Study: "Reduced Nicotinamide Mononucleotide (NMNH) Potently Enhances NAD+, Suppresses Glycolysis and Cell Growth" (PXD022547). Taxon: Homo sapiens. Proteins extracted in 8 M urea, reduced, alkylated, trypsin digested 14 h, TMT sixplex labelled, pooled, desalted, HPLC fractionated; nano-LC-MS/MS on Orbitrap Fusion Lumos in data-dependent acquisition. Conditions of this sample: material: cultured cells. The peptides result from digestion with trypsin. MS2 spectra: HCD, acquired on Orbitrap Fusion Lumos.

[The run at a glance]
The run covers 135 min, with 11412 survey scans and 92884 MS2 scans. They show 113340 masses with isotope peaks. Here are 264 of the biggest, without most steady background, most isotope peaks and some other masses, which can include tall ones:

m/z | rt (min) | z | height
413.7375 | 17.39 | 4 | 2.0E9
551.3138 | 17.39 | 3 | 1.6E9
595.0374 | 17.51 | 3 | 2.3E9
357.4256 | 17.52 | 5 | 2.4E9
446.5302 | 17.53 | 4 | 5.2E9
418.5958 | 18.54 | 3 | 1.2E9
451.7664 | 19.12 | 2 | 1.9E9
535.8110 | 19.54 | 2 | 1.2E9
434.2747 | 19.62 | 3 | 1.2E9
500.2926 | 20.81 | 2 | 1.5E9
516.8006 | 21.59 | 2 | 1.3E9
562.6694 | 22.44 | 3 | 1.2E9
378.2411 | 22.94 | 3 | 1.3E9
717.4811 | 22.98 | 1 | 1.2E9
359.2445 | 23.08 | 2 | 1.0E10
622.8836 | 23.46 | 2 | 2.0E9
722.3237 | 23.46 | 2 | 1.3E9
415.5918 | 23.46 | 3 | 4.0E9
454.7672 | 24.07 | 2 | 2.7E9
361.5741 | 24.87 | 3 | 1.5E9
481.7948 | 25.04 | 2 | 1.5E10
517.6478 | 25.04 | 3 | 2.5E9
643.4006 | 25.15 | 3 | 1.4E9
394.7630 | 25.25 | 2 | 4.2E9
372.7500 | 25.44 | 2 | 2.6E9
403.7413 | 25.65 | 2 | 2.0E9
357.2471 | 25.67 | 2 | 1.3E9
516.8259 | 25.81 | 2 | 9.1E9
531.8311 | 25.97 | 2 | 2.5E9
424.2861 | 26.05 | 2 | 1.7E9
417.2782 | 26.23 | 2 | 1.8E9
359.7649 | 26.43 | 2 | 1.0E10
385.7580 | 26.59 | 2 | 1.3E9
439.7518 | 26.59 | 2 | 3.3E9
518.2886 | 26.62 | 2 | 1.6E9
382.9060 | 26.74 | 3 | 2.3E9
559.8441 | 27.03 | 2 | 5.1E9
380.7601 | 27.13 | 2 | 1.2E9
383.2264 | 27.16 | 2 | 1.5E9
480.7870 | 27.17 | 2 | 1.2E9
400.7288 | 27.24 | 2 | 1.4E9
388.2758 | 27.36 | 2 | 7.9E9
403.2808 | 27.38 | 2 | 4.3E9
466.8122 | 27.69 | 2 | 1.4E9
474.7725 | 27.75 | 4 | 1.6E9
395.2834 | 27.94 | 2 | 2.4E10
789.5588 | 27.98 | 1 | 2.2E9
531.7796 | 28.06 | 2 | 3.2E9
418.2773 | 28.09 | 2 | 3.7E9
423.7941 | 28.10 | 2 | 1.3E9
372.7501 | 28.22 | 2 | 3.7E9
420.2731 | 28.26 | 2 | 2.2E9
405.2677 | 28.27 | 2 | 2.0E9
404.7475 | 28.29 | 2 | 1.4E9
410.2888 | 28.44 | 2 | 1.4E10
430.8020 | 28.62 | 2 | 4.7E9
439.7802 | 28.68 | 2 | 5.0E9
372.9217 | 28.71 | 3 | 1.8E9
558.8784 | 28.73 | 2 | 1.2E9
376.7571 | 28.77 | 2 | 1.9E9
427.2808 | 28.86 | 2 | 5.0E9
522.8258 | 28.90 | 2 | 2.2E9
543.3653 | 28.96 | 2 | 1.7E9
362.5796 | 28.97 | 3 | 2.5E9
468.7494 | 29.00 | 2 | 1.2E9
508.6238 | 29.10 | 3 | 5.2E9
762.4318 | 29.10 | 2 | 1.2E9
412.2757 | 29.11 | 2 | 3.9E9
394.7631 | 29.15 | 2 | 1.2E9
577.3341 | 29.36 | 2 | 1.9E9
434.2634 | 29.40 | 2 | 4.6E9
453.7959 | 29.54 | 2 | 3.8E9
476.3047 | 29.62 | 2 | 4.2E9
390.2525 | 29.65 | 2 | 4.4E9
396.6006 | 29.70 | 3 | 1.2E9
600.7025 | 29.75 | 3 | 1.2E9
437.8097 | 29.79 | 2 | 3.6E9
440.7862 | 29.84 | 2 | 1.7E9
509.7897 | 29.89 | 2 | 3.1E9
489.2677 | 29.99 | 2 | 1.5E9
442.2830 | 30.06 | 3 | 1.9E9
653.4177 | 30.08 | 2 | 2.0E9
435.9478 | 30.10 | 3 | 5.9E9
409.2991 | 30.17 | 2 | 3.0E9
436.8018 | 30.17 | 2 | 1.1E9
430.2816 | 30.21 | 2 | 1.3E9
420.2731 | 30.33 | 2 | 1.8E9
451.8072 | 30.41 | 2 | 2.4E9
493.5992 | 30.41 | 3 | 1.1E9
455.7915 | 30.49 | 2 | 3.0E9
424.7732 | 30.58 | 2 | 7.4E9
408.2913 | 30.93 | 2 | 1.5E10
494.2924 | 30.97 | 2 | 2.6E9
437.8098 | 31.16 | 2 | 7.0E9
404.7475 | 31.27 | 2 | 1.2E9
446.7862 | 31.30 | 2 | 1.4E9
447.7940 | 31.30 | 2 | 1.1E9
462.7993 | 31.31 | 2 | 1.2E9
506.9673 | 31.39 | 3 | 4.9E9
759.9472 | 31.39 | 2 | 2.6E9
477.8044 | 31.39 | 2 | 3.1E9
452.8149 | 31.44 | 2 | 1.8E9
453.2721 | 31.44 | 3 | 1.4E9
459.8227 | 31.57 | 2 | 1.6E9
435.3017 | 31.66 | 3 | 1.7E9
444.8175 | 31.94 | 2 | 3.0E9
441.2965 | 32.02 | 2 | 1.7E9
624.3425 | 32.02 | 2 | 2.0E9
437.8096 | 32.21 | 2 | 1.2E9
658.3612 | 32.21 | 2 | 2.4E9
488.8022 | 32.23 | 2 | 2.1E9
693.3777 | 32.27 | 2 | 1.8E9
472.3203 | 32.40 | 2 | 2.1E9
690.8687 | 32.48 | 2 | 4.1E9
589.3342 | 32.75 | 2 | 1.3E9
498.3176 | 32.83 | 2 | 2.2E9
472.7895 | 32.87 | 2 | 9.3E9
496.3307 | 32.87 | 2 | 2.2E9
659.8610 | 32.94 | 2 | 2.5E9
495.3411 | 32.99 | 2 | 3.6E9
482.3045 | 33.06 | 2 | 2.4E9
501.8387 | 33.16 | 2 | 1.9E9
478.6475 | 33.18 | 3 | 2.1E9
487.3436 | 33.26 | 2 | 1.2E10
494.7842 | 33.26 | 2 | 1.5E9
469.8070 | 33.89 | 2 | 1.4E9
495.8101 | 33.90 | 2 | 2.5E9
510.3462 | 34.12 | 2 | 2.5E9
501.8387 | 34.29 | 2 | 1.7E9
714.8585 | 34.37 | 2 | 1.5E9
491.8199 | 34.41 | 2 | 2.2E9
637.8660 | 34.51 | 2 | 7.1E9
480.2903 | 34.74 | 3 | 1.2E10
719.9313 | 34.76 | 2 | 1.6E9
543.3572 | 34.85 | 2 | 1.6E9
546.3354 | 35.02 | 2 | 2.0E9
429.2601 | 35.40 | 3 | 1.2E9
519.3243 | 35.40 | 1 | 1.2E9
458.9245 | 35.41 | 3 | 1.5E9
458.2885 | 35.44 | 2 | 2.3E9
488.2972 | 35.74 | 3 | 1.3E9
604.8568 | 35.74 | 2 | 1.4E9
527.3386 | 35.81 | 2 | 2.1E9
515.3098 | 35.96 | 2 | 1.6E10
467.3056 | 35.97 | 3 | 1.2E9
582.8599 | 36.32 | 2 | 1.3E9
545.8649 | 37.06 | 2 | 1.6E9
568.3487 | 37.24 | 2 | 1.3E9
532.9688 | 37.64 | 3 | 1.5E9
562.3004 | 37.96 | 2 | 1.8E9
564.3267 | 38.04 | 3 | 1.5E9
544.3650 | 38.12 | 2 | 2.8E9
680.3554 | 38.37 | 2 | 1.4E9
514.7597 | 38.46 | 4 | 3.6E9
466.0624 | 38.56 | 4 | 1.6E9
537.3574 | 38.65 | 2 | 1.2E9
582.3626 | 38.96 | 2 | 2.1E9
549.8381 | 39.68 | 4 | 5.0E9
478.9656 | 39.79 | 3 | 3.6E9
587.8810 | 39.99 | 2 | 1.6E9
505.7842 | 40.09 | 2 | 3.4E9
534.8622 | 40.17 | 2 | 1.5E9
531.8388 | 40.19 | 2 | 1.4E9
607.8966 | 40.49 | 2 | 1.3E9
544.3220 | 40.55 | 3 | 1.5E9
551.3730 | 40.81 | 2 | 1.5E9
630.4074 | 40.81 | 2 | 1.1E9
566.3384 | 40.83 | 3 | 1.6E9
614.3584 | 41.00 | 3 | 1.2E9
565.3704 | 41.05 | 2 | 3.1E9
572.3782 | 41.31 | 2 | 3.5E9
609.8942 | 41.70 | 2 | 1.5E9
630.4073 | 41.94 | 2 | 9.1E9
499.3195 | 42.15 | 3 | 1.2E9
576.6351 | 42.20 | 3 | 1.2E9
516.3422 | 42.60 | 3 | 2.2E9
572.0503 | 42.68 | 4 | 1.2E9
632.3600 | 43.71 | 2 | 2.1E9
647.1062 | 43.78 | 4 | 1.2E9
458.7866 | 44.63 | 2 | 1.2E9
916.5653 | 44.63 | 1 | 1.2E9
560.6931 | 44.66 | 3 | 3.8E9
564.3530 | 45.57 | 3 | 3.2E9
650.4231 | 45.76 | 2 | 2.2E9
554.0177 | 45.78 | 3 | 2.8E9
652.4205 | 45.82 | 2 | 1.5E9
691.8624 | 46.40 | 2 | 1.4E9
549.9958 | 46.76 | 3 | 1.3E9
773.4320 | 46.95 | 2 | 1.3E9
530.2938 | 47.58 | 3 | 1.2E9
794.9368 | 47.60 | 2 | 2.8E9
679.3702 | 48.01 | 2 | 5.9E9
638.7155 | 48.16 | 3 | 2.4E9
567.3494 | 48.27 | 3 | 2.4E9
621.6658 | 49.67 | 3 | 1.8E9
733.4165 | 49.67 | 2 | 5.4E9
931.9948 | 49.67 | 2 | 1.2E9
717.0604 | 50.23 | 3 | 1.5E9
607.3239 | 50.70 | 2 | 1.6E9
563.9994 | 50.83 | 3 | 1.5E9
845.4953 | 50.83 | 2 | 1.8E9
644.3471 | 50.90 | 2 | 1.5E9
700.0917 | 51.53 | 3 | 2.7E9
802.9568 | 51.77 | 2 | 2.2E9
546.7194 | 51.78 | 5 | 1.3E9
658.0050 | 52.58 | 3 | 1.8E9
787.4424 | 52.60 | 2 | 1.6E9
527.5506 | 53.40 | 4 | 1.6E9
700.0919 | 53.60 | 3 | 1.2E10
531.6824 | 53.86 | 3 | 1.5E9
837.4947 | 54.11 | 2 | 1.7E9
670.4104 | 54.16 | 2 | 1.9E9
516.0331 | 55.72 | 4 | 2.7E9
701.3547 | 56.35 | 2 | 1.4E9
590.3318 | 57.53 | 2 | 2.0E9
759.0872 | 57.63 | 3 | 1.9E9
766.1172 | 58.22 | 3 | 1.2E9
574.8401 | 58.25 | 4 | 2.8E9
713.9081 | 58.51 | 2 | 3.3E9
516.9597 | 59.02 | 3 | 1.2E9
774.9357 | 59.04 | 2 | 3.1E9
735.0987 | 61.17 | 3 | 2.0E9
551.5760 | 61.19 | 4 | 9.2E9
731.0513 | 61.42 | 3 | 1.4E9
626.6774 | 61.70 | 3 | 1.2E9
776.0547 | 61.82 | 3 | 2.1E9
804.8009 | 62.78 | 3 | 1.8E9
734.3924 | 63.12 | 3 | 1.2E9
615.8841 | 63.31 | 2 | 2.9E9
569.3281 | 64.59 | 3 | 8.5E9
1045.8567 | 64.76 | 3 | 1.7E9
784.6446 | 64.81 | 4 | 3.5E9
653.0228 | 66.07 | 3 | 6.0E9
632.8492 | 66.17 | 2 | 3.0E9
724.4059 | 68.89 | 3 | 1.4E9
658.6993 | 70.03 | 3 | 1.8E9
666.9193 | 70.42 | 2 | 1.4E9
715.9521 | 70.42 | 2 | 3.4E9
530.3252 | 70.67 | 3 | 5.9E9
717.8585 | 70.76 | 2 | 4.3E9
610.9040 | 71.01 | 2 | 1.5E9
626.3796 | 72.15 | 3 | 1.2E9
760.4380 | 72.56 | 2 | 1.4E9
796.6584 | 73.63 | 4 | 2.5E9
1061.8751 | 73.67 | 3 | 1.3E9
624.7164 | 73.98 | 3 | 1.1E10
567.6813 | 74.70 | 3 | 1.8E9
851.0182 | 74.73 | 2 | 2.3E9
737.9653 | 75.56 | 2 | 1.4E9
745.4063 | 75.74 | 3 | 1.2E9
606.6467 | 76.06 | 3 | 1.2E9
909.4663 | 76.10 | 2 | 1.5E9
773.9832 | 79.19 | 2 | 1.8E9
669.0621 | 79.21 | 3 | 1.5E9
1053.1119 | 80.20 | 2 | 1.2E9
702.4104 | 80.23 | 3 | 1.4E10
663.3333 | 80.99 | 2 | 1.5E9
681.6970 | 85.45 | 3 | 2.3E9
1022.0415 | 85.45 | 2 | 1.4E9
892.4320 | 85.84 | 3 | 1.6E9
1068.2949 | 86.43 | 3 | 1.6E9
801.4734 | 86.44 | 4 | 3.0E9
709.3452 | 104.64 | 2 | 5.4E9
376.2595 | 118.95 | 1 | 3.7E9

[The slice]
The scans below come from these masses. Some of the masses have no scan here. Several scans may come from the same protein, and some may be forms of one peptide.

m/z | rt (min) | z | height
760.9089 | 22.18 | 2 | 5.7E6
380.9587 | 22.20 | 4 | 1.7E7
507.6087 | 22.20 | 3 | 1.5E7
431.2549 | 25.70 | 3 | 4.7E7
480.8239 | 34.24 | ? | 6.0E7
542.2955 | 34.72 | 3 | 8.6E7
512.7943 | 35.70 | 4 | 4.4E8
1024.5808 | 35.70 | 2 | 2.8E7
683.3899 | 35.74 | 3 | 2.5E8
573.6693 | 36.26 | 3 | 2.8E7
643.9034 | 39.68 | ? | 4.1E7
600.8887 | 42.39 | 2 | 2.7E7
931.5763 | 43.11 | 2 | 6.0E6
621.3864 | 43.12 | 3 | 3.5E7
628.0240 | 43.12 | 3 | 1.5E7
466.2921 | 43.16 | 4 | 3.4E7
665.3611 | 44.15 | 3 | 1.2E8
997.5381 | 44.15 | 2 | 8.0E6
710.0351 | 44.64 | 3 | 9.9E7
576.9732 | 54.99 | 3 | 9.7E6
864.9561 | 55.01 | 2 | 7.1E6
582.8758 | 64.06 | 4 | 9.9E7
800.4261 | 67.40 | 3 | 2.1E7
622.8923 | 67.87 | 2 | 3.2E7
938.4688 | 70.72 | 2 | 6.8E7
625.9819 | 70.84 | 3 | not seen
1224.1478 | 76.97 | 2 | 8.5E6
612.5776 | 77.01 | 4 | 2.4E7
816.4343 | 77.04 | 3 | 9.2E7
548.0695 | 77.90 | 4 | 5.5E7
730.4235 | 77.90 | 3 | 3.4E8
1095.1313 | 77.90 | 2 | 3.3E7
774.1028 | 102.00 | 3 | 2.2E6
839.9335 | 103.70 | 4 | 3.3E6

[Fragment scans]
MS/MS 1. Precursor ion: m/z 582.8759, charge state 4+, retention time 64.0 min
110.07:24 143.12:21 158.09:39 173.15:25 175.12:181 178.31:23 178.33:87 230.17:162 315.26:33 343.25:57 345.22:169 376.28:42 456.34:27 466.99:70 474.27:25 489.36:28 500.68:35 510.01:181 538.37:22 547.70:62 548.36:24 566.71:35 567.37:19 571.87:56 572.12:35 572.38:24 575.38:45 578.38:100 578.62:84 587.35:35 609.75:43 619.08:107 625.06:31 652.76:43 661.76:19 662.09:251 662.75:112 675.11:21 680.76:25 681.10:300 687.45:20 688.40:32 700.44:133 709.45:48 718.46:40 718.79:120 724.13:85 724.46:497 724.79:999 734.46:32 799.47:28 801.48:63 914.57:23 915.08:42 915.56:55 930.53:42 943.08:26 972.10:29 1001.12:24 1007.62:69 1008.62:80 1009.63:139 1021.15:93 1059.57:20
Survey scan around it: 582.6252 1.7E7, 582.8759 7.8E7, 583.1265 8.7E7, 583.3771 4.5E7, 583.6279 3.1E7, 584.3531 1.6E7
Peptide candidates:
#1 [TMT6plex]-ILVK[TMT6plex]K[TMT6plex]EELTLEGIR (confidence 99%)
Protein: Eukaryotic initiation factor 4A-I (EIF4A1, P60842)
Annotated peaks: y1 +R = 175.12 | y3 +GI = 345.22 | y4 +E = 474.27 | y5 +L = 587.35 | y6 +T = 688.40 | y7 +L = 801.48 | y8 +E = 930.53 | y9 +E = 1059.57 | y12^3+ +VK[TMT6plex]K[TMT6plex] = 625.06 | y13^3+ +L = 662.75 | b1 +[TMT6plex]-I = 343.25 | b2 +L = 456.34 | b6^3+ = 466.99 | b7^3+ +E = 510.01 | b8^3+ +L = 547.70 | b10^3+ +TL = 619.08 | b11^3+ +E = 662.09 | b12^2+ +G = 1021.15 | b12^3+ = 681.10 | b13^3+ +I = 718.79 | y1-NH3 = 158.09 | a1 = 315.26 | precursor-H2O^4+ = 578.38 | precursor-NH3^4+ = 578.62 | cleaved tag = 230.17

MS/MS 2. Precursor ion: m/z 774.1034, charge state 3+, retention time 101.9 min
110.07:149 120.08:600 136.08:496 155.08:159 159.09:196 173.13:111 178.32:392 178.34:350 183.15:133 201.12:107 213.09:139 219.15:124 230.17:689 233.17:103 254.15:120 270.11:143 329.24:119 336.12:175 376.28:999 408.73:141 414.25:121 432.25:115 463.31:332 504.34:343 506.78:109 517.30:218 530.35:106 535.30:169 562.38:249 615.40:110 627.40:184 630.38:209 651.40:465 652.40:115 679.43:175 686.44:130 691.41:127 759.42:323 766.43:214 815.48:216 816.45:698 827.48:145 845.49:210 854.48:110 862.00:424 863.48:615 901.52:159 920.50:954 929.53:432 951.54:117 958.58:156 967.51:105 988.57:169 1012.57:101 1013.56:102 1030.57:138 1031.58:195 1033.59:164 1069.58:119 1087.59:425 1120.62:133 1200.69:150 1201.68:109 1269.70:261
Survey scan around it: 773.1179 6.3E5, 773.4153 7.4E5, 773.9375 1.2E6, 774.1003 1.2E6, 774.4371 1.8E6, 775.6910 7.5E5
Peptide candidates:
#1 [TMT6plex]-TWIEGLTGLSIGPDFQK[TMT6plex] (confidence 99%)
Protein: Calponin-2 (CNN2, Q99439)
Annotated peaks: y1 +K[TMT6plex] = 376.28 | y2 +Q = 504.34 | y3 +F = 651.40 | y4 +D = 766.43 | y5 +P = 863.48 | y5^2+ = 432.25 | y6 +G = 920.50 | y7 +I = 1033.59 | y8 +S = 1120.62 | b2 +[TMT6plex]-TW = 517.30 | b3 +I = 630.38 | b4 +E = 759.42 | b5 +G = 816.45 | b6 +L = 929.53 | b7 +T = 1030.57 | b8 +G = 1087.59 | b9 +L = 1200.69 | b7-H2O = 1012.57 | b8-H2O = 1069.58 | b10-H2O = 1269.70 | int. GP = 155.08 | int. LS-CO = 173.13 | int. LS = 201.12 | int. PD = 213.09 | int. GPD = 270.11 | imm. F = 120.08 | imm. W = 159.09 | cleaved tag = 230.17

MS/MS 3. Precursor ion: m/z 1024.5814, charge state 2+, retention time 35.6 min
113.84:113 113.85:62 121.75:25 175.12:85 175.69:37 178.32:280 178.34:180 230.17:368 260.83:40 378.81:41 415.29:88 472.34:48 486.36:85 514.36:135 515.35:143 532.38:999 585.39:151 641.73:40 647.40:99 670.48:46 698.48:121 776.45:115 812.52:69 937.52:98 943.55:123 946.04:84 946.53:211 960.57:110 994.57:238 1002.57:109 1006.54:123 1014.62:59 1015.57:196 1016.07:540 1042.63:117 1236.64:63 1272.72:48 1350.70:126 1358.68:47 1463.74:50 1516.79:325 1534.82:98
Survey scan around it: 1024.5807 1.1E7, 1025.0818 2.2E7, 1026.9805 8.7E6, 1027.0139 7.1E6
Peptide candidates:
#1 [TMT6plex]-KGVAINMVTEEDK[TMT6plex]R (confidence 70%)
#2 K[TMT6plex]GVAINMVTEEDK[TMT6plex]R (confidence 25%)
The site of the modification is ambiguous.
Protein: Eukaryotic initiation factor 4A-I (EIF4A1, P60842)
Annotated peaks for the leading candidate: y1 +R = 175.12 | y2 +K[TMT6plex] = 532.38 | y3 +D = 647.40 | y4 +E = 776.45 | y6 +TE = 1006.54 | y8 +MV = 1236.64 | y9 +N = 1350.70 | y11 +AI = 1534.82 | b2 +[TMT6plex]-KG = 415.29 | b3 +V = 514.36 | b4 +A = 585.39 | b5 +I = 698.48 | b6 +N = 812.52 | b7 +M = 943.55 | b8 +V = 1042.63 | b10 +TE = 1272.72 | b12 +ED = 1516.79 | b13^2+ +K[TMT6plex] = 937.52 | y2-NH3 = 515.35 | a3 = 486.36 | a5 = 670.48 | precursor-H2O^2+ = 1015.57 | precursor-NH3^2+ = 1016.07 | cleaved tag = 230.17

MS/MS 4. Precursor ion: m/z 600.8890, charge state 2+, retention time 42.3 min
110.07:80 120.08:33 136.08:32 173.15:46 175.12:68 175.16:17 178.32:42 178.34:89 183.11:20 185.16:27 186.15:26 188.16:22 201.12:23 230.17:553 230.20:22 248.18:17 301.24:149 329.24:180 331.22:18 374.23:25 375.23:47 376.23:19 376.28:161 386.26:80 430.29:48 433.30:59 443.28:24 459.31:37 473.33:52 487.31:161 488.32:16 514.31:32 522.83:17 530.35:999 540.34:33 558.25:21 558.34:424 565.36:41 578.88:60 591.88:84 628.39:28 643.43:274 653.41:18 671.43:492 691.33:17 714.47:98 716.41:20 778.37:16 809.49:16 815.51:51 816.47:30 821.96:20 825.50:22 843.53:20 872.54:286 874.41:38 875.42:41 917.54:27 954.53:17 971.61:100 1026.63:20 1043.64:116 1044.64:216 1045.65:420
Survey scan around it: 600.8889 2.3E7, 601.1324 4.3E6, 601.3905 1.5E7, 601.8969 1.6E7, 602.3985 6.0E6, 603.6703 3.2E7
Peptide candidates:
#1 [TMT6plex]-VGTALPGK[TMT6plex] (confidence 99%)
Protein: 1,4-alpha-glucan-branching enzyme (GBE1, Q04446)
Annotated peaks: y1 +K[TMT6plex] = 376.28 | y2 +G = 433.30 | y3 +P = 530.35 | y4 +L = 643.43 | y5 +A = 714.47 | y7 +GT = 872.54 | b1 +[TMT6plex]-V = 329.24 | b2 +G = 386.26 | b3 +T = 487.31 | b4 +A = 558.34 | b5 +L = 671.43 | b7 +PG = 825.50 | b4-H2O = 540.34 | a1 = 301.24 | a3 = 459.31 | precursor-H2O^2+ = 591.88 | cleaved tag = 230.17

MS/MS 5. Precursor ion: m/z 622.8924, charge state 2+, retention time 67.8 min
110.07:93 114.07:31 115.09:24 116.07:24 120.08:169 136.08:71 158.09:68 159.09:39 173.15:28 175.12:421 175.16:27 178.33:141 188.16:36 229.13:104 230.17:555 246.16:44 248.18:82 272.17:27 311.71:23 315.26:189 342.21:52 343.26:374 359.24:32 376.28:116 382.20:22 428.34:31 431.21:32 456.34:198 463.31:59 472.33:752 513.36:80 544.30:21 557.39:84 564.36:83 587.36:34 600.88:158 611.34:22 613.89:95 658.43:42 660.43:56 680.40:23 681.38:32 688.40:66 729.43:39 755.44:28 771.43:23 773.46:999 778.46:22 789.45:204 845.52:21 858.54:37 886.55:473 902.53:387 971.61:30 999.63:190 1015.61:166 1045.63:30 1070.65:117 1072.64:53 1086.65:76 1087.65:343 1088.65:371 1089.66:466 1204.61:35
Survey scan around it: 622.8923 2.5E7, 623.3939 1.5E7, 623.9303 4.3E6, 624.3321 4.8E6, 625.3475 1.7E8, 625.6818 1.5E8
Peptide candidates:
#1 [TMT6plex]-LITTDLLAR (confidence 99%)
Protein: Eukaryotic initiation factor 4A-I (EIF4A1, P60842) (or a close relative)
Annotated peaks: y1 +R = 175.12 | y2 +A = 246.16 | y3 +L = 359.24 | y4 +L = 472.33 | y5 +D = 587.36 | y6 +T = 688.40 | y7 +T = 789.45 | y8 +I = 902.53 | b1 +[TMT6plex]-L = 343.26 | b2 +I = 456.34 | b3 +T = 557.39 | b4 +T = 658.43 | b5 +D = 773.46 | b6 +L = 886.55 | b7 +L = 999.63 | y1-NH3 = 158.09 | y2-NH3 = 229.13 | y3-NH3 = 342.21 | y7-H2O = 771.43 | a1 = 315.26 | a2 = 428.34 | precursor-H2O^2+ = 613.89 | int. ITTD = 431.21 | cleaved tag = 230.17

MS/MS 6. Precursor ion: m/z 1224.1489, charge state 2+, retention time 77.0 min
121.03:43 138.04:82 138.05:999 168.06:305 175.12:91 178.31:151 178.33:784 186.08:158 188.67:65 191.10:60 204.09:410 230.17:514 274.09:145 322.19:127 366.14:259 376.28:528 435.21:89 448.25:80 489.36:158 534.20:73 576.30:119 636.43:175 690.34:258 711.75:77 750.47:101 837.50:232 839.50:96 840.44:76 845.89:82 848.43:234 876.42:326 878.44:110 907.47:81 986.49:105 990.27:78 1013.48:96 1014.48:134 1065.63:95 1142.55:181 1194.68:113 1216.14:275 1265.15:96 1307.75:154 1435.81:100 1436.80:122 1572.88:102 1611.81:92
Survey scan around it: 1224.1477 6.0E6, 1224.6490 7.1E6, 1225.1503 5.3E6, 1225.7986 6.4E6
Peptide candidates:
#1 [TMT6plex]-SMQNWHQLENLSNFIK[TMT6plex] (confidence 99%)
Protein: Calponin-2 (CNN2, Q99439)
Annotated peaks: y1 +K[TMT6plex] = 376.28 | y2 +I = 489.36 | y3 +F = 636.43 | y4 +N = 750.47 | y5 +S = 837.50 | b2 +[TMT6plex]-SM = 448.25 | b3 +Q = 576.30 | b4 +N = 690.34 | b5 +W = 876.42 | b6 +H = 1013.48 | a5 = 848.43 | cleaved tag = 230.17

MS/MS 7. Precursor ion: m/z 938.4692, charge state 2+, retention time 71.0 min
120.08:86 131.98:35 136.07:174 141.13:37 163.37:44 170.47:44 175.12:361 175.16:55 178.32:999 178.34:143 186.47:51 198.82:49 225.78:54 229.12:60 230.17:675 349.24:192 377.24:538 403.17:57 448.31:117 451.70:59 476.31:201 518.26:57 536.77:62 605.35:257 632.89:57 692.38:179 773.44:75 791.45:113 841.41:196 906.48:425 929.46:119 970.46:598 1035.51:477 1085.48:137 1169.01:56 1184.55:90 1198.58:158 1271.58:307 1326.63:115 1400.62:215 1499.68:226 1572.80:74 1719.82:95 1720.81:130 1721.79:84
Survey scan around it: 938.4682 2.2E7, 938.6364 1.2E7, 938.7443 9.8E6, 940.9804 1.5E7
Peptide candidates:
#1 [TMT6plex]-FVESVDEYQFVER (confidence 99%)
Protein: Large ribosomal subunit protein mL49 (MRPL49, Q13405)
Annotated peaks: y1 +R = 175.12 | y6 = 841.41 | y7 +E = 970.46 | y8 +D = 1085.48 | y9 +V = 1184.55 | y10 +S = 1271.58 | y11 +E = 1400.62 | y12 +V = 1499.68 | b1 +[TMT6plex]-F = 377.24 | b2 +V = 476.31 | b3 +E = 605.35 | b4 +S = 692.38 | b5 +V = 791.45 | b6 +D = 906.48 | b7 +E = 1035.51 | b8 +Y = 1198.58 | b9 +Q = 1326.63 | b5-H2O = 773.44 | a1 = 349.24 | a2 = 448.31 | precursor-H2O^2+ = 929.46 | int. VE = 229.12 | imm. F = 120.08 | imm. Y = 136.07 | cleaved tag = 230.17

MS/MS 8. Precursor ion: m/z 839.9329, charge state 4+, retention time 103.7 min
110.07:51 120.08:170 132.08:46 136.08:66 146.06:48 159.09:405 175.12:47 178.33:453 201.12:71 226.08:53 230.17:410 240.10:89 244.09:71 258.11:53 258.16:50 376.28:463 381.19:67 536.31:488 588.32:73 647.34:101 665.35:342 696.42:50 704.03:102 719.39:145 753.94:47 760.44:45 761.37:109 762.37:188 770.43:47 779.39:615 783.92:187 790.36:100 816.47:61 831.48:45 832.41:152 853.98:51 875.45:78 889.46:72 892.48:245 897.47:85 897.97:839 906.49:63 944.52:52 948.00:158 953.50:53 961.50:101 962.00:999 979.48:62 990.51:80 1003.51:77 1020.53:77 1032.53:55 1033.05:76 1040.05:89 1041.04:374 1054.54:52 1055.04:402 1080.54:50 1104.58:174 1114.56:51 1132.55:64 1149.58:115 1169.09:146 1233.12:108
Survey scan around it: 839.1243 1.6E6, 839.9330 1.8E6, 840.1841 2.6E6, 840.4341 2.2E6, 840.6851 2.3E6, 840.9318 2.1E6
Peptide candidates:
#1 [Acetyl]-MDDK[TMT6plex]AFTK[TMT6plex]ELDQWVEQLNEC[Carbamidomethyl]K[TMT6plex] (confidence 99%)
Protein: Serine/threonine-protein phosphatase 2A catalytic subunit beta isoform (PPP2CB, P62714)
Annotated peaks: y1 +K[TMT6plex] = 376.28 | y2 +C[Carbamidomethyl] = 536.31 | y3 +E = 665.35 | y4 +N = 779.39 | y5 +L = 892.48 | y6 +Q = 1020.53 | y7 +E = 1149.58 | b4 = 761.37 | b4^2+ = 381.19 | b5 +A = 832.41 | b6 +F = 979.48 | b8^2+ +TK[TMT6plex] = 719.39 | b9^2+ +E = 783.92 | b11^2+ +LD = 897.97 | b12^2+ +Q = 962.00 | b13^2+ +W = 1055.04 | b14^2+ +V = 1104.58 | b15^2+ +E = 1169.09 | b16^2+ +Q = 1233.12 | y3-H2O = 647.34 | y4-NH3 = 762.37 | y5-NH3 = 875.45 | y6-NH3 = 1003.51 | y7-NH3 = 1132.55 | b11-NH3^2+ = 889.46 | a1 = 146.06 | int. EQ-H2O = 240.10 | int. DQ = 244.09 | int. EQ = 258.11 | int. DDK[TMT6plex] = 588.32 | imm. F = 120.08 | imm. W = 159.09 | cleaved tag = 230.17

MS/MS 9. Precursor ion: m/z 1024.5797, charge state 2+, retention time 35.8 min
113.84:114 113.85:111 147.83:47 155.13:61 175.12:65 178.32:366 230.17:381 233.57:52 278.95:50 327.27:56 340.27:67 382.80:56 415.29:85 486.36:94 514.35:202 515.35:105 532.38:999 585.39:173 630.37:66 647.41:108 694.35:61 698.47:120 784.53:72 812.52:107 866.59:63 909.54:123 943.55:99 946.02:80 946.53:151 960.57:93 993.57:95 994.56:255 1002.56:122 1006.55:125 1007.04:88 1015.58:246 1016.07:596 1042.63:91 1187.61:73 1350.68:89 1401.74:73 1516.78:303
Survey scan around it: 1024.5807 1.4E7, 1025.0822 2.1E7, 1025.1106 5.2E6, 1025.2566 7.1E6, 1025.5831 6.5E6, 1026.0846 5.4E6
Peptide candidates:
#1 [TMT6plex]-KGVAINMVTEEDK[TMT6plex]R (confidence 90%)
Protein: Eukaryotic initiation factor 4A-I (EIF4A1, P60842)
Annotated peaks: y1 +R = 175.12 | y2 +K[TMT6plex] = 532.38 | y3 +D = 647.41 | y6 +TEE = 1006.55 | y9 +NMV = 1350.68 | b2 +[TMT6plex]-KG = 415.29 | b3 +V = 514.35 | b4 +A = 585.39 | b5 +I = 698.47 | b6 +N = 812.52 | b7 +M = 943.55 | b8 +V = 1042.63 | b11 +TEE = 1401.74 | b12 +D = 1516.78 | y2-NH3 = 515.35 | y3-NH3 = 630.37 | a3 = 486.36 | precursor-H2O^2+ = 1015.58 | precursor-NH3^2+ = 1016.07 | cleaved tag = 230.17

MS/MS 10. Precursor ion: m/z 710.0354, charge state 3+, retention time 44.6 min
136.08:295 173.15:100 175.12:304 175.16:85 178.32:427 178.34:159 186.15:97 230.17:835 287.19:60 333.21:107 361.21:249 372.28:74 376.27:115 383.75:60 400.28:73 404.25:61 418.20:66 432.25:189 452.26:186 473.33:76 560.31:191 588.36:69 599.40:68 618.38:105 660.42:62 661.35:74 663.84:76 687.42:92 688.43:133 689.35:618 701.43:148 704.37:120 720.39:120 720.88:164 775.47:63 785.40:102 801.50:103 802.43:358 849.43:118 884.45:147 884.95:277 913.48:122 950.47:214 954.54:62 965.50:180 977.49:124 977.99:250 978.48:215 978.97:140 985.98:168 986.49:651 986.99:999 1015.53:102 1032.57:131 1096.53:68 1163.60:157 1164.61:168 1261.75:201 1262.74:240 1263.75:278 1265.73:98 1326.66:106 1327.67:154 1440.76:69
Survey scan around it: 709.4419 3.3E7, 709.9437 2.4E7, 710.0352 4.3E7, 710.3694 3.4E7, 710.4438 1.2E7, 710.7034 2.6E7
Peptide candidates:
#1 [TMT6plex]-MAQELYMEQK[TMT6plex]NER (confidence 99%)
Protein: Eukaryotic translation initiation factor 3 subunit B (EIF3B, P55884)
Annotated peaks: y1 +R = 175.12 | y3 +NE = 418.20 | y4 +K[TMT6plex] = 775.47 | y5^2+ +Q = 452.26 | y6 +E = 1032.57 | y7 +M = 1163.60 | y8 +Y = 1326.66 | y8^2+ = 663.84 | y9^2+ +L = 720.39 | y12^2+ +AQE = 884.45 | b1 +[TMT6plex]-M = 361.21 | b2 +A = 432.25 | b3 +Q = 560.31 | b4 +E = 689.35 | b5 +L = 802.43 | b6 +Y = 965.50 | b7 +M = 1096.53 | b12^2+ = 977.49 | y6-NH3 = 1015.53 | b5-NH3 = 785.40 | a1 = 333.21 | a2 = 404.25 | a4 = 661.35 | precursor-NH3^3+ = 704.37 | imm. Y = 136.08 | cleaved tag = 230.17 | y12^2+ iso1 = 884.95 | b12^2+ iso1 = 977.99 | y7 iso1 = 1164.61 | y8 iso1 = 1327.67

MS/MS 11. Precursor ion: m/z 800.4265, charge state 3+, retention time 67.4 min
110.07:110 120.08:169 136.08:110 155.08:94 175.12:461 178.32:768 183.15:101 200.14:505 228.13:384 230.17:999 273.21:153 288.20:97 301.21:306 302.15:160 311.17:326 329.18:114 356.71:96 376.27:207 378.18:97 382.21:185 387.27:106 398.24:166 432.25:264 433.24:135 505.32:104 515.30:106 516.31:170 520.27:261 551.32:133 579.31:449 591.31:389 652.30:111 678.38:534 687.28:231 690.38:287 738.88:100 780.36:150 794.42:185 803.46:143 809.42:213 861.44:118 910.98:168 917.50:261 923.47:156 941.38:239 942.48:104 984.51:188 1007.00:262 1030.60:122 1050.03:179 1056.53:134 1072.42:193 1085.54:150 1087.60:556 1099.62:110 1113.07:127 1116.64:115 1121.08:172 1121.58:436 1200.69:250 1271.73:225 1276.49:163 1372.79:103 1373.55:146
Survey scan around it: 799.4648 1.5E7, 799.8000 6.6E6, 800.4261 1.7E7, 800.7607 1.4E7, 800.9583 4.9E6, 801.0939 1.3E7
Peptide candidates:
#1 [TMT6plex]-AMFVMNC[Carbamidomethyl]SINK[TMT6plex]EEVLR (confidence 99%)
Protein: E2F-associated phosphoprotein (EAPP, Q56P03)
Annotated peaks: y1 +R = 175.12 | y2 +L = 288.20 | y3 +V = 387.27 | y4 +E = 516.31 | y12^2+ = 861.44 | y13^2+ +V = 910.98 | y14^2+ +F = 984.51 | y15^2+ +M = 1050.03 | b1 +[TMT6plex]-A = 301.21 | b2 +M = 432.25 | b3 +F = 579.31 | b4 +V = 678.38 | b5 +M = 809.42 | b6 +N = 923.47 | b12^2+ = 942.48 | b13^2+ +E = 1007.00 | b14^2+ +V = 1056.53 | b15^2+ +L = 1113.07 | a1 = 273.21 | a3 = 551.32 | precursor-H2O^3+ = 794.42 | int. MFV = 378.18 | imm. F = 120.08 | cleaved tag = 230.17

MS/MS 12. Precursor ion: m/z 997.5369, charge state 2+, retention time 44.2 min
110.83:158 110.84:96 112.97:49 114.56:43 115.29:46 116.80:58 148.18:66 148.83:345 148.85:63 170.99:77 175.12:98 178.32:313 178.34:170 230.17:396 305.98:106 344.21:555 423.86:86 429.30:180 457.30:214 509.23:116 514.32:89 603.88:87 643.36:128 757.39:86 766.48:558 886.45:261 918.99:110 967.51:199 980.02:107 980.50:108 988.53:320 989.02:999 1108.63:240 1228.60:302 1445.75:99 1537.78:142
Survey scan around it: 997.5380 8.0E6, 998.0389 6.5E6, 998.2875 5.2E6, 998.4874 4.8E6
Peptide candidates:
#1 [TMT6plex]-NIGENEGGIDK[TMT6plex]FSR (confidence 99%)
Protein: 1,4-alpha-glucan-branching enzyme (GBE1, Q04446)
Annotated peaks: y1 +R = 175.12 | y4 +K[TMT6plex]FS = 766.48 | y8 = 1108.63 | y12 = 1537.78 | b1 +[TMT6plex]-N = 344.21 | b2 +I = 457.30 | b3 +G = 514.32 | b4 +E = 643.36 | b6 +NE = 886.45 | b10 = 1228.60 | a2 = 429.30 | precursor-H2O^2+ = 988.53 | precursor-NH3^2+ = 989.02 | cleaved tag = 230.17

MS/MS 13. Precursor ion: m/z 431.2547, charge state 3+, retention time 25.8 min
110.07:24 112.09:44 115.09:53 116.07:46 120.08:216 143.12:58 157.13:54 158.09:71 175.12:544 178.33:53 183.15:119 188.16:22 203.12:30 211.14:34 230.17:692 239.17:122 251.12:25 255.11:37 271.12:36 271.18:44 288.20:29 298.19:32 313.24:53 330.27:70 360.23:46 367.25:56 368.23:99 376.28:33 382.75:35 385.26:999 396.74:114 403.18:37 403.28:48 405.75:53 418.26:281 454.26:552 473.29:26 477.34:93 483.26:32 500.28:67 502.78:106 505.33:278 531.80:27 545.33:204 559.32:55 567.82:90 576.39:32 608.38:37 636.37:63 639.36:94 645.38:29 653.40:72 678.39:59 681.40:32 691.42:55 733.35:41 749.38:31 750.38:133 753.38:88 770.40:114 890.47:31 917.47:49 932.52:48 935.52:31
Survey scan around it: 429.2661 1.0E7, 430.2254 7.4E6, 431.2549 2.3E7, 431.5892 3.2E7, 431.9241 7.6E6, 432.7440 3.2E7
Peptide candidates:
#1 [TMT6plex]-KFMRDPIR (confidence 90%)
Protein: Eukaryotic initiation factor 4A-I (EIF4A1, P60842) (or a close relative)
Annotated peaks: y1 +R = 175.12 | y2 +I = 288.20 | y3 +P = 385.26 | y4 +D = 500.28 | b2 +[TMT6plex]-KF = 505.33 | b3 +M = 636.37 | b4^2+ +R = 396.74 | b5^2+ +D = 454.26 | b6^2+ +P = 502.78 | y1-NH3 = 158.09 | y2-NH3 = 271.18 | y3-H2O = 367.25 | y3-NH3 = 368.23 | y4-NH3 = 483.26 | y5-NH3 = 639.36 | y6-NH3 = 770.40 | y7-NH3 = 917.47 | b5-NH3 = 890.47 | a1 = 330.27 | a2 = 477.34 | a3 = 608.38 | int. PI-CO = 183.15 | int. PI = 211.14 | int. MRD = 403.18 | imm. R-NH3 = 112.09 | imm. F = 120.08 | cleaved tag = 230.17

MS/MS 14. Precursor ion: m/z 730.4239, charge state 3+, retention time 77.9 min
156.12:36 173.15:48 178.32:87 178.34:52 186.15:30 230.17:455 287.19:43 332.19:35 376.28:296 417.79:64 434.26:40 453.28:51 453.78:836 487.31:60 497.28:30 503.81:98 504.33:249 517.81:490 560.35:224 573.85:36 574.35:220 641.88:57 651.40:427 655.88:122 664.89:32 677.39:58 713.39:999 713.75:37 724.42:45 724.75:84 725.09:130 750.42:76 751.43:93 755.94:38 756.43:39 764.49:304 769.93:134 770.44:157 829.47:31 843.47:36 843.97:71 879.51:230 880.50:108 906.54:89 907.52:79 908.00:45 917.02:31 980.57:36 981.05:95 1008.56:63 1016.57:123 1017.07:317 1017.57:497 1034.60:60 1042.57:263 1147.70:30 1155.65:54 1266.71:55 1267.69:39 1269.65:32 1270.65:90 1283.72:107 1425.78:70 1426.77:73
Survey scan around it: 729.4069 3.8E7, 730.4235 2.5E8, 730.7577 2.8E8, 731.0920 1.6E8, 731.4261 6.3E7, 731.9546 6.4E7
Peptide candidates:
#1 [TMT6plex]-GFK[TMT6plex]DQIYDIFQK[TMT6plex] (confidence 99%)
Protein: Eukaryotic initiation factor 4A-I (EIF4A1, P60842)
Annotated peaks: y1 +K[TMT6plex] = 376.28 | y2 +Q = 504.33 | y3 +F = 651.40 | y4 +I = 764.49 | y5 +D = 879.51 | y6 +Y = 1042.57 | y7 +I = 1155.65 | y8 +Q = 1283.72 | b1 +[TMT6plex]-G = 287.19 | b2 +F = 434.26 | b4 +K[TMT6plex]D = 906.54 | b4^2+ = 453.78 | b5 +Q = 1034.60 | b5^2+ = 517.81 | b6 +I = 1147.70 | b6^2+ = 574.35 | b7^2+ +Y = 655.88 | b8 +D = 1425.78 | b8^2+ = 713.39 | b9^2+ +I = 769.93 | b10^2+ +F = 843.47 | y2-NH3 = 487.31 | y8-NH3 = 1266.71 | b5-NH3 = 1017.57 | precursor-H2O^3+ = 724.42 | precursor-NH3^3+ = 724.75 | cleaved tag = 230.17 | precursor-NH3^3+ iso1 = 725.09 | b9^2+ iso1 = 770.44 | b10^2+ iso1 = 843.97

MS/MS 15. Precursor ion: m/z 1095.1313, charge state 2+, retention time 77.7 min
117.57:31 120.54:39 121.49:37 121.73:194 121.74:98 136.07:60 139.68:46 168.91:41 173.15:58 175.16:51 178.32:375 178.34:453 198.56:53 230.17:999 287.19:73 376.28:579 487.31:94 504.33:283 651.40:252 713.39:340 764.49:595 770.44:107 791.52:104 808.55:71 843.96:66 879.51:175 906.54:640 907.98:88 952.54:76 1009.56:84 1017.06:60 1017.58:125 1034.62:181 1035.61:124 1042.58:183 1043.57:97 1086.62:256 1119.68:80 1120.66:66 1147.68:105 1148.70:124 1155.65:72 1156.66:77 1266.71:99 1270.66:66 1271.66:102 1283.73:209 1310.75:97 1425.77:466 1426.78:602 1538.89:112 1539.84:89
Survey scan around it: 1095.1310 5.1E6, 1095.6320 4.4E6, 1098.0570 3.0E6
Same neutral mass as scan 14, in a different charge state and at about the same time. The peaks in common include that scan's y1, y2, y3, y4, y5, y6, y7 and y8.
Peptide candidates:
#1 [TMT6plex]-GFK[TMT6plex]DQIYDIFQK[TMT6plex] (confidence 99%)
Protein: Eukaryotic initiation factor 4A-I (EIF4A1, P60842)
Annotated peaks: y1 +K[TMT6plex] = 376.28 | y2 +Q = 504.33 | y3 +F = 651.40 | y4 +I = 764.49 | y5 +D = 879.51 | y6 +Y = 1042.58 | y7 +I = 1155.65 | y8 +Q = 1283.73 | b1 +[TMT6plex]-G = 287.19 | b3 +FK[TMT6plex] = 791.52 | b4 +D = 906.54 | b5 +Q = 1034.62 | b6 +I = 1147.68 | b7 +Y = 1310.75 | b8 +D = 1425.77 | b8^2+ = 713.39 | y2-NH3 = 487.31 | y8-NH3 = 1266.71 | b5-NH3 = 1017.58 | precursor-NH3^2+ = 1086.62 | imm. Y = 136.07 | cleaved tag = 230.17 | b6 iso1 = 1148.70 | y7 iso1 = 1156.66 | b8 iso1 = 1426.78

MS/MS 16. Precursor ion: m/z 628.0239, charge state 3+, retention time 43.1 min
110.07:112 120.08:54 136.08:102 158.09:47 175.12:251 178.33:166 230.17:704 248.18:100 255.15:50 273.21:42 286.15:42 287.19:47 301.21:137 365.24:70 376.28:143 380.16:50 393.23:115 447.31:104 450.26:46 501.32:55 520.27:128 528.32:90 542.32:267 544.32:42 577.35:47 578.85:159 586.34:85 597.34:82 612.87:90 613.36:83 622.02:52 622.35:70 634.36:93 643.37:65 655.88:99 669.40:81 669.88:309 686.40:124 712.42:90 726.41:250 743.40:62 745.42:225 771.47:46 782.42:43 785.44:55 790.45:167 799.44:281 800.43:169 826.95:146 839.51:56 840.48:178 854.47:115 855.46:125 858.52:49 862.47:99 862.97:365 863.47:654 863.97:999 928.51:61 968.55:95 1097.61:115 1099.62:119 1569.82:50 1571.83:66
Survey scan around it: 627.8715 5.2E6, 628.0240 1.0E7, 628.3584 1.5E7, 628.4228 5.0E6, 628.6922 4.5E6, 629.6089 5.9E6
Peptide candidates:
#1 [TMT6plex]-YGFEK[TMT6plex]PSAIQQR (confidence 99%)
Protein: Eukaryotic initiation factor 4A-I (EIF4A1, P60842) (or a close relative)
Annotated peaks: y1 +R = 175.12 | y4 +IQQ = 544.32 | y7 +PSA = 799.44 | y8^2+ +K[TMT6plex] = 578.85 | y9^2+ +E = 643.37 | y11^2+ +GF = 745.42 | b1 +[TMT6plex]-Y = 393.23 | b2 +G = 450.26 | b5^2+ +FEK[TMT6plex] = 542.32 | b7^2+ +PS = 634.36 | b8^2+ +A = 669.88 | b9^2+ +I = 726.41 | b10^2+ +Q = 790.45 | b11^2+ +Q = 854.47 | y1-NH3 = 158.09 | y2-NH3 = 286.15 | y7-NH3 = 782.42 | a1 = 365.24 | precursor-H2O^3+ = 622.02 | precursor-NH3^3+ = 622.35 | imm. F = 120.08 | imm. Y = 136.08 | cleaved tag = 230.17

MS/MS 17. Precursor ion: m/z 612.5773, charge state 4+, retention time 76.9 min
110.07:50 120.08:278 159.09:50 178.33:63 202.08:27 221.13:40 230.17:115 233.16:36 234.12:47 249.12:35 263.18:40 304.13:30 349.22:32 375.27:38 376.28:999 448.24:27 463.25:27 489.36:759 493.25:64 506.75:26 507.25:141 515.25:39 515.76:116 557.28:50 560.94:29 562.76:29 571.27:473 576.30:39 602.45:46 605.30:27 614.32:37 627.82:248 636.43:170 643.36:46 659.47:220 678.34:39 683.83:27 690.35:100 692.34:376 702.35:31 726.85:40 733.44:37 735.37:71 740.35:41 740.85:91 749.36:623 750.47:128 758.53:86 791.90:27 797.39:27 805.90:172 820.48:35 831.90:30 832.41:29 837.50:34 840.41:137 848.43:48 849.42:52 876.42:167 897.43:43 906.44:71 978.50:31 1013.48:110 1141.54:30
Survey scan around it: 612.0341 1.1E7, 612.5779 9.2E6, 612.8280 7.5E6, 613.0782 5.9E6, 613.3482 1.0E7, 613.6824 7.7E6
The same neutral mass as scan 6, at another charge and at about the same time. Shared peaks include scan 6's b4, b5, b6, y1, y2, y3, y4 and y5.
Peptide candidates:
#1 [TMT6plex]-SMQNWHQLENLSNFIK[TMT6plex] (confidence 99%)
Protein: Calponin-2 (CNN2, Q99439)
Annotated peaks: y1 +K[TMT6plex] = 376.28 | y2 +I = 489.36 | y3 +F = 636.43 | y4 +N = 750.47 | y5 +S = 837.50 | b2 +[TMT6plex]-SM = 448.24 | b3 +Q = 576.30 | b4 +N = 690.35 | b5 +W = 876.42 | b6 +H = 1013.48 | b6^2+ = 507.25 | b7 +Q = 1141.54 | b7^2+ = 571.27 | b8^2+ +L = 627.82 | b9^2+ +E = 692.34 | b10^2+ +N = 749.36 | b11^2+ +L = 805.90 | b12^2+ +S = 849.42 | b13^2+ +N = 906.44 | y4-NH3 = 733.44 | y5-NH3 = 820.48 | b7-NH3^2+ = 562.76 | b9-NH3^2+ = 683.83 | b10-H2O^2+ = 740.35 | b10-NH3^2+ = 740.85 | b11-NH3^2+ = 797.39 | b12-H2O^2+ = 840.41 | b13-H2O^2+ = 897.43 | a5 = 848.43 | int. SN = 202.08 | imm. H = 110.07 | imm. F = 120.08 | imm. W = 159.09 | cleaved tag = 230.17

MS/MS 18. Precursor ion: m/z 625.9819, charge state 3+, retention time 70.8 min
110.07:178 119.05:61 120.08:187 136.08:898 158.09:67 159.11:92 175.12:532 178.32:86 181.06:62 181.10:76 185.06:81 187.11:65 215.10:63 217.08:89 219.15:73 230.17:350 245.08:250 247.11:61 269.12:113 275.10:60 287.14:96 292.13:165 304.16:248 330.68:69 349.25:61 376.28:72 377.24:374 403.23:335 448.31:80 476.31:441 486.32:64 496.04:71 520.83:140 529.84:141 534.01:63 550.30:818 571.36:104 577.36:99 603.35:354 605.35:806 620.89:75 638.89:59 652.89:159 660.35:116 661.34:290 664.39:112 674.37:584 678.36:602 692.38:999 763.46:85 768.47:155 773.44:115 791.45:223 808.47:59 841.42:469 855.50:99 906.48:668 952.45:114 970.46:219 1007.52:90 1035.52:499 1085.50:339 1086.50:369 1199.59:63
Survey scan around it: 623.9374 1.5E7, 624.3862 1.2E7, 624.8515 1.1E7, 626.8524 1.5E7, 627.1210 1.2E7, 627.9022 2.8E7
The same neutral mass as scan 7, in a different charge state and at about the same time. The peaks in common include scan 7's b4, b5, b6, b7, y1, y6, y7 and y8.
Peptide candidates:
#1 [TMT6plex]-FVESVDEYQFVER (confidence 99%)
Protein: Large ribosomal subunit protein mL49 (MRPL49, Q13405)
Annotated peaks: y1 +R = 175.12 | y2 +E = 304.16 | y3 +V = 403.23 | y4 +F = 550.30 | y5 +Q = 678.36 | y6 +Y = 841.42 | y7 +E = 970.46 | y8 +D = 1085.50 | b1 +[TMT6plex]-F = 377.24 | b2 +V = 476.31 | b3 +E = 605.35 | b4 +S = 692.38 | b5 +V = 791.45 | b6 +D = 906.48 | b7 +E = 1035.52 | y1-NH3 = 158.09 | y2-NH3 = 287.14 | y5-H2O = 660.35 | y5-NH3 = 661.34 | y5-H2O^2+ = 330.68 | y7-H2O = 952.45 | b4-H2O = 674.37 | b5-H2O = 773.44 | a1 = 349.25 | a2 = 448.31 | a3 = 577.36 | a4 = 664.39 | a5 = 763.46 | a7 = 1007.52 | int. SV-CO = 159.11 | int. SV = 187.11 | int. VD = 215.10 | int. ES = 217.08 | int. DE = 245.08 | int. YQ = 292.13 | imm. F = 120.08 | imm. Y = 136.08 | cleaved tag = 230.17 | y8 iso1 = 1086.50

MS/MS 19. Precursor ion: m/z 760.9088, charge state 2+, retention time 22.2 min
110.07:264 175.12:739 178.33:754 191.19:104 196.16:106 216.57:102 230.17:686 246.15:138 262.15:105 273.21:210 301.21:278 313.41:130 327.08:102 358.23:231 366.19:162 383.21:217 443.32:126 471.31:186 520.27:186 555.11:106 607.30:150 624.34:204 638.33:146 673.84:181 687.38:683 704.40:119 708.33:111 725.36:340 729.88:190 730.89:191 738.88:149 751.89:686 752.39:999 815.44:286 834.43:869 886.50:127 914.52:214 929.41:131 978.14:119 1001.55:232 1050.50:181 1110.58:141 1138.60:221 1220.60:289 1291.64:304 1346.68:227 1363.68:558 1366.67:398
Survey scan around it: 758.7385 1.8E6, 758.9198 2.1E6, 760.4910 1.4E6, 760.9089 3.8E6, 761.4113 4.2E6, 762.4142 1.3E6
Peptide candidates:
#1 [TMT6plex]-AGLTDQVSHHAR (confidence 99%)
Protein: Atlastin-2 (ATL2, Q8NHH9)
Annotated peaks: y1 +R = 175.12 | y2 +A = 246.15 | y3 +H = 383.21 | y4 +H = 520.27 | y5 +S = 607.30 | y7 +QV = 834.43 | y9 +TD = 1050.50 | y11 +GL = 1220.60 | b1 +[TMT6plex]-A = 301.21 | b2 +G = 358.23 | b3 +L = 471.31 | b5 +TD = 687.38 | b6 +Q = 815.44 | b7 +V = 914.52 | b8 +S = 1001.55 | b9 +H = 1138.60 | b10^2+ +H = 638.33 | b11 +A = 1346.68 | b11^2+ = 673.84 | y3-NH3 = 366.19 | a1 = 273.21 | a3 = 443.32 | precursor-H2O^2+ = 751.89 | precursor-NH3^2+ = 752.39 | imm. H = 110.07 | cleaved tag = 230.17

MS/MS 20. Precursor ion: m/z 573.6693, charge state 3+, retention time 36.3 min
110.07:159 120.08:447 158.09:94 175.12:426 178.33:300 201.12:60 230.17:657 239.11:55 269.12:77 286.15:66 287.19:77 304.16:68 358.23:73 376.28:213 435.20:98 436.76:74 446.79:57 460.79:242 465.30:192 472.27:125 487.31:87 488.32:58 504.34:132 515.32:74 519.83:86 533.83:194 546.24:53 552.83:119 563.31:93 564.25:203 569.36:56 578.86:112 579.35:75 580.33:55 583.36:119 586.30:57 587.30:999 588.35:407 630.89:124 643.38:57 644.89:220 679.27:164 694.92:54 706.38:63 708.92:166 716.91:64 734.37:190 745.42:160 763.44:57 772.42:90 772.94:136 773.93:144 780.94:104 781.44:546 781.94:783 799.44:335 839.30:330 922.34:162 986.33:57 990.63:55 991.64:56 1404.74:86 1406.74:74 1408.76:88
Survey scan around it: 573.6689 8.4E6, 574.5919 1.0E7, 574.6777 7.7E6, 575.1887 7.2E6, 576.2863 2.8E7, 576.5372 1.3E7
Relative to scan 16, the neutral mass is about 163.06 Da lighter. The peaks in common include scan 16's y1, y7, y8^2+ and y9^2+. Shifted by that mass, divided by the ion's charge: scan 16's b2 to 287.19 (b1 here), b5^2+ to 460.79 (b4^2+ here), b7^2+ to 552.83 (b6^2+ here), b8^2+ to 588.35 (b7^2+ here), b9^2+ to 644.89 (b8^2+ here).
Peptide candidates:
#1 [TMT6plex]-GFEK[TMT6plex]PSAIQQR (confidence 99%)
Protein: Eukaryotic initiation factor 4A-I (EIF4A1, P60842) (or a close relative)
Annotated peaks: y1 +R = 175.12 | y7 = 799.44 | y8^2+ +K[TMT6plex] = 578.86 | y9^2+ +E = 643.38 | y10^2+ +F = 716.91 | b1 +[TMT6plex]-G = 287.19 | b3 +FE = 563.31 | b4^2+ +K[TMT6plex] = 460.79 | b6^2+ +PS = 552.83 | b7^2+ +A = 588.35 | b8^2+ +I = 644.89 | b9^2+ +Q = 708.92 | b10^2+ +Q = 772.94 | y1-NH3 = 158.09 | y2-NH3 = 286.15 | y7-H2O = 781.44 | b7-H2O^2+ = 579.35 | imm. F = 120.08 | cleaved tag = 230.17

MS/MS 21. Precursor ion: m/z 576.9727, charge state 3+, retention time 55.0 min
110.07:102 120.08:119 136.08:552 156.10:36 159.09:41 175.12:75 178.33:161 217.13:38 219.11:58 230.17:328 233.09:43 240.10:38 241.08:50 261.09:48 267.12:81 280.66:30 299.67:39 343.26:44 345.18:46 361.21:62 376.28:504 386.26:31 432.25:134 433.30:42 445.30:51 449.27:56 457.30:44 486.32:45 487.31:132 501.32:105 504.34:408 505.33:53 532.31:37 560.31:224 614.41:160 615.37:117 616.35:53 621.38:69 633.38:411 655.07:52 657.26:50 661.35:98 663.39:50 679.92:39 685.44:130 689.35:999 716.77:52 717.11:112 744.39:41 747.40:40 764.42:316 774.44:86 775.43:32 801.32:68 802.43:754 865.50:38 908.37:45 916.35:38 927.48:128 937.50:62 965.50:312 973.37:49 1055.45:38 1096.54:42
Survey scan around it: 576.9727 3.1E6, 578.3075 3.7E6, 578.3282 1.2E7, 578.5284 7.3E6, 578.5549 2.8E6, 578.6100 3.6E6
Compared with scan 10, this peptide measures about 399.19 Da lighter. Recurring here: that scan's b1, b2, b3, b4, b5, b6 and b7. Moved by the same mass: that scan's y4 to 376.28 (y1 here), y6 to 633.38 (y3 here), y7 to 764.42 (y4 here), y8 to 927.48 (y5 here).
Peptide candidates:
#1 [TMT6plex]-MAQELYMEQK[TMT6plex] (confidence 99%)
Protein: Eukaryotic translation initiation factor 3 subunit B (EIF3B, P55884)
Annotated peaks: y1 +K[TMT6plex] = 376.28 | y2 +Q = 504.34 | y3 +E = 633.38 | y4 +M = 764.42 | y5 +Y = 927.48 | b1 +[TMT6plex]-M = 361.21 | b2 +A = 432.25 | b3 +Q = 560.31 | b4 +E = 689.35 | b5 +L = 802.43 | b6 +Y = 965.50 | b7 +M = 1096.54 | y2-H2O = 486.32 | y2-NH3 = 487.31 | y3-H2O = 615.37 | y3-NH3 = 616.35 | y4-NH3 = 747.40 | a4 = 661.35 | a5 = 774.44 | a6 = 937.50 | int. ME-CO = 233.09 | int. ME = 261.09 | imm. Y = 136.08 | cleaved tag = 230.17

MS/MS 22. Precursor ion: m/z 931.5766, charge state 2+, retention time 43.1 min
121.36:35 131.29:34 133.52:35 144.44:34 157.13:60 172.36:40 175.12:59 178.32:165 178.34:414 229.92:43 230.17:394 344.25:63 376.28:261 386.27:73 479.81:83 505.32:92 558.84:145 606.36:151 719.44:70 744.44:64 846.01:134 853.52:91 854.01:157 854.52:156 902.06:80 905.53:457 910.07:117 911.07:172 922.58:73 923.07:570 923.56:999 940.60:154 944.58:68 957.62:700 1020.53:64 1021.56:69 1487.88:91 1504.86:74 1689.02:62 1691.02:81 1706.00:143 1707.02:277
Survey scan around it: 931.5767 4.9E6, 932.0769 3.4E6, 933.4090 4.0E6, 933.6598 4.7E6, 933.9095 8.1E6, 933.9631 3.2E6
Peptide candidates:
#1 [TMT6plex]-RK[TMT6plex]VDWLTEK[TMT6plex] (confidence 99%)
Protein: Eukaryotic initiation factor 4A-I (EIF4A1, P60842) (or a close relative)
Annotated peaks: y1 +K[TMT6plex] = 376.28 | y2 +E = 505.32 | y3 +T = 606.36 | y4 +L = 719.44 | y5 +W = 905.53 | b1 +[TMT6plex]-R = 386.27 | b4 +K[TMT6plex]VD = 957.62 | b4-NH3 = 940.60 | precursor-H2O^2+ = 922.58 | precursor-NH3^2+ = 923.07 | cleaved tag = 230.17 | precursor-NH3^2+ iso1 = 923.56

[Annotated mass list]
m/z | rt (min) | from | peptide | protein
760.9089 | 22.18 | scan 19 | [TMT6plex]-AGLTDQVSHHAR | ATL2
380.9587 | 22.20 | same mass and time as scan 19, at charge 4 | [TMT6plex]-AGLTDQVSHHAR | ATL2
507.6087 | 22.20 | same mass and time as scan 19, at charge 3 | [TMT6plex]-AGLTDQVSHHAR | ATL2
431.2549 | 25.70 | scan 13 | [TMT6plex]-KFMRDPIR | EIF4A1 (or a close relative)
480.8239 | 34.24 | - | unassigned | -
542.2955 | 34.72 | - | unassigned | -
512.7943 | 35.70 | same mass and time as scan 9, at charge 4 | [TMT6plex]-KGVAINMVTEEDK[TMT6plex]R | EIF4A1
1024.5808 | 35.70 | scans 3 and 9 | [TMT6plex]-KGVAINMVTEEDK[TMT6plex]R | EIF4A1
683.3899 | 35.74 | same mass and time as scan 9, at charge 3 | [TMT6plex]-KGVAINMVTEEDK[TMT6plex]R | EIF4A1
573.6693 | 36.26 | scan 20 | [TMT6plex]-GFEK[TMT6plex]PSAIQQR | EIF4A1 (or a close relative)
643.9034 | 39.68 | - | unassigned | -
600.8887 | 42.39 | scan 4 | [TMT6plex]-VGTALPGK[TMT6plex] | GBE1
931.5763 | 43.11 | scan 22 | [TMT6plex]-RK[TMT6plex]VDWLTEK[TMT6plex] | EIF4A1 (or a close relative)
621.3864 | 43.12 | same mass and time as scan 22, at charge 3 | [TMT6plex]-RK[TMT6plex]VDWLTEK[TMT6plex] | EIF4A1 (or a close relative)
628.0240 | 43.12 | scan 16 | [TMT6plex]-YGFEK[TMT6plex]PSAIQQR | EIF4A1 (or a close relative)
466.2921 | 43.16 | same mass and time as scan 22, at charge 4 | [TMT6plex]-RK[TMT6plex]VDWLTEK[TMT6plex] | EIF4A1 (or a close relative)
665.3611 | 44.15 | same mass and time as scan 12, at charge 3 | [TMT6plex]-NIGENEGGIDK[TMT6plex]FSR | GBE1
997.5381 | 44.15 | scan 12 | [TMT6plex]-NIGENEGGIDK[TMT6plex]FSR | GBE1
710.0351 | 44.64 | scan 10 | [TMT6plex]-MAQELYMEQK[TMT6plex]NER | EIF3B
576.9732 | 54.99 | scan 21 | [TMT6plex]-MAQELYMEQK[TMT6plex] | EIF3B
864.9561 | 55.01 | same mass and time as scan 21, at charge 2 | [TMT6plex]-MAQELYMEQK[TMT6plex] | EIF3B
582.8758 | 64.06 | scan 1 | [TMT6plex]-ILVK[TMT6plex]K[TMT6plex]EELTLEGIR | EIF4A1
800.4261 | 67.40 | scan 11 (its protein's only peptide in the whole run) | [TMT6plex]-AMFVMNC[Carbamidomethyl]SINK[TMT6plex]EEVLR | EAPP (rests on one peptide)
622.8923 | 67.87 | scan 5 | [TMT6plex]-LITTDLLAR | EIF4A1 (or a close relative)
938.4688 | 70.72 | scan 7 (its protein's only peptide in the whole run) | [TMT6plex]-FVESVDEYQFVER | MRPL49 (rests on one peptide)
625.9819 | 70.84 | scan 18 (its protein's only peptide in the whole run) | [TMT6plex]-FVESVDEYQFVER | MRPL49 (rests on one peptide)
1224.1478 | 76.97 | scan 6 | [TMT6plex]-SMQNWHQLENLSNFIK[TMT6plex] | CNN2
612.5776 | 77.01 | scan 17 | [TMT6plex]-SMQNWHQLENLSNFIK[TMT6plex] | CNN2
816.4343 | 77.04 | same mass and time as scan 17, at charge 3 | [TMT6plex]-SMQNWHQLENLSNFIK[TMT6plex] | CNN2
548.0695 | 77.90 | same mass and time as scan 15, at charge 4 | [TMT6plex]-GFK[TMT6plex]DQIYDIFQK[TMT6plex] | EIF4A1
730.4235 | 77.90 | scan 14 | [TMT6plex]-GFK[TMT6plex]DQIYDIFQK[TMT6plex] | EIF4A1
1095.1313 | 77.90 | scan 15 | [TMT6plex]-GFK[TMT6plex]DQIYDIFQK[TMT6plex] | EIF4A1
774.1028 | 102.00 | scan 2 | [TMT6plex]-TWIEGLTGLSIGPDFQK[TMT6plex] | CNN2
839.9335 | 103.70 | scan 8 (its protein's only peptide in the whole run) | [Acetyl]-MDDK[TMT6plex]AFTK[TMT6plex]ELDQWVEQLNEC[Carbamidomethyl]K[TMT6plex] | PPP2CB (rests on one peptide)

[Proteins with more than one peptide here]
- Scans 1, 3, 5, 9, 13, 14, 15, 16, 20 and 22: 8 peptides of Eukaryotic initiation factor 4A-I (EIF4A1, P60842). These scans cover residues 50-61, 191-202, 226-247, 283-291, 326-334 and 369-382 of its 406 residues. 5 of the peptides could also come from a close relative.
- Scans 2, 6 and 17: 2 peptides of Calponin-2 (CNN2, Q99439). These scans cover residues 36-52 and 78-93 of its 309 residues.
- Scans 4 and 12: 2 peptides of 1,4-alpha-glucan-branching enzyme (GBE1, Q04446). These scans cover residues 58-71 and 638-645 of its 702 residues.
- Scans 10 and 21: 2 peptides of Eukaryotic translation initiation factor 3 subunit B (EIF3B, P55884). These scans cover residues 763-775 of its 814 residues.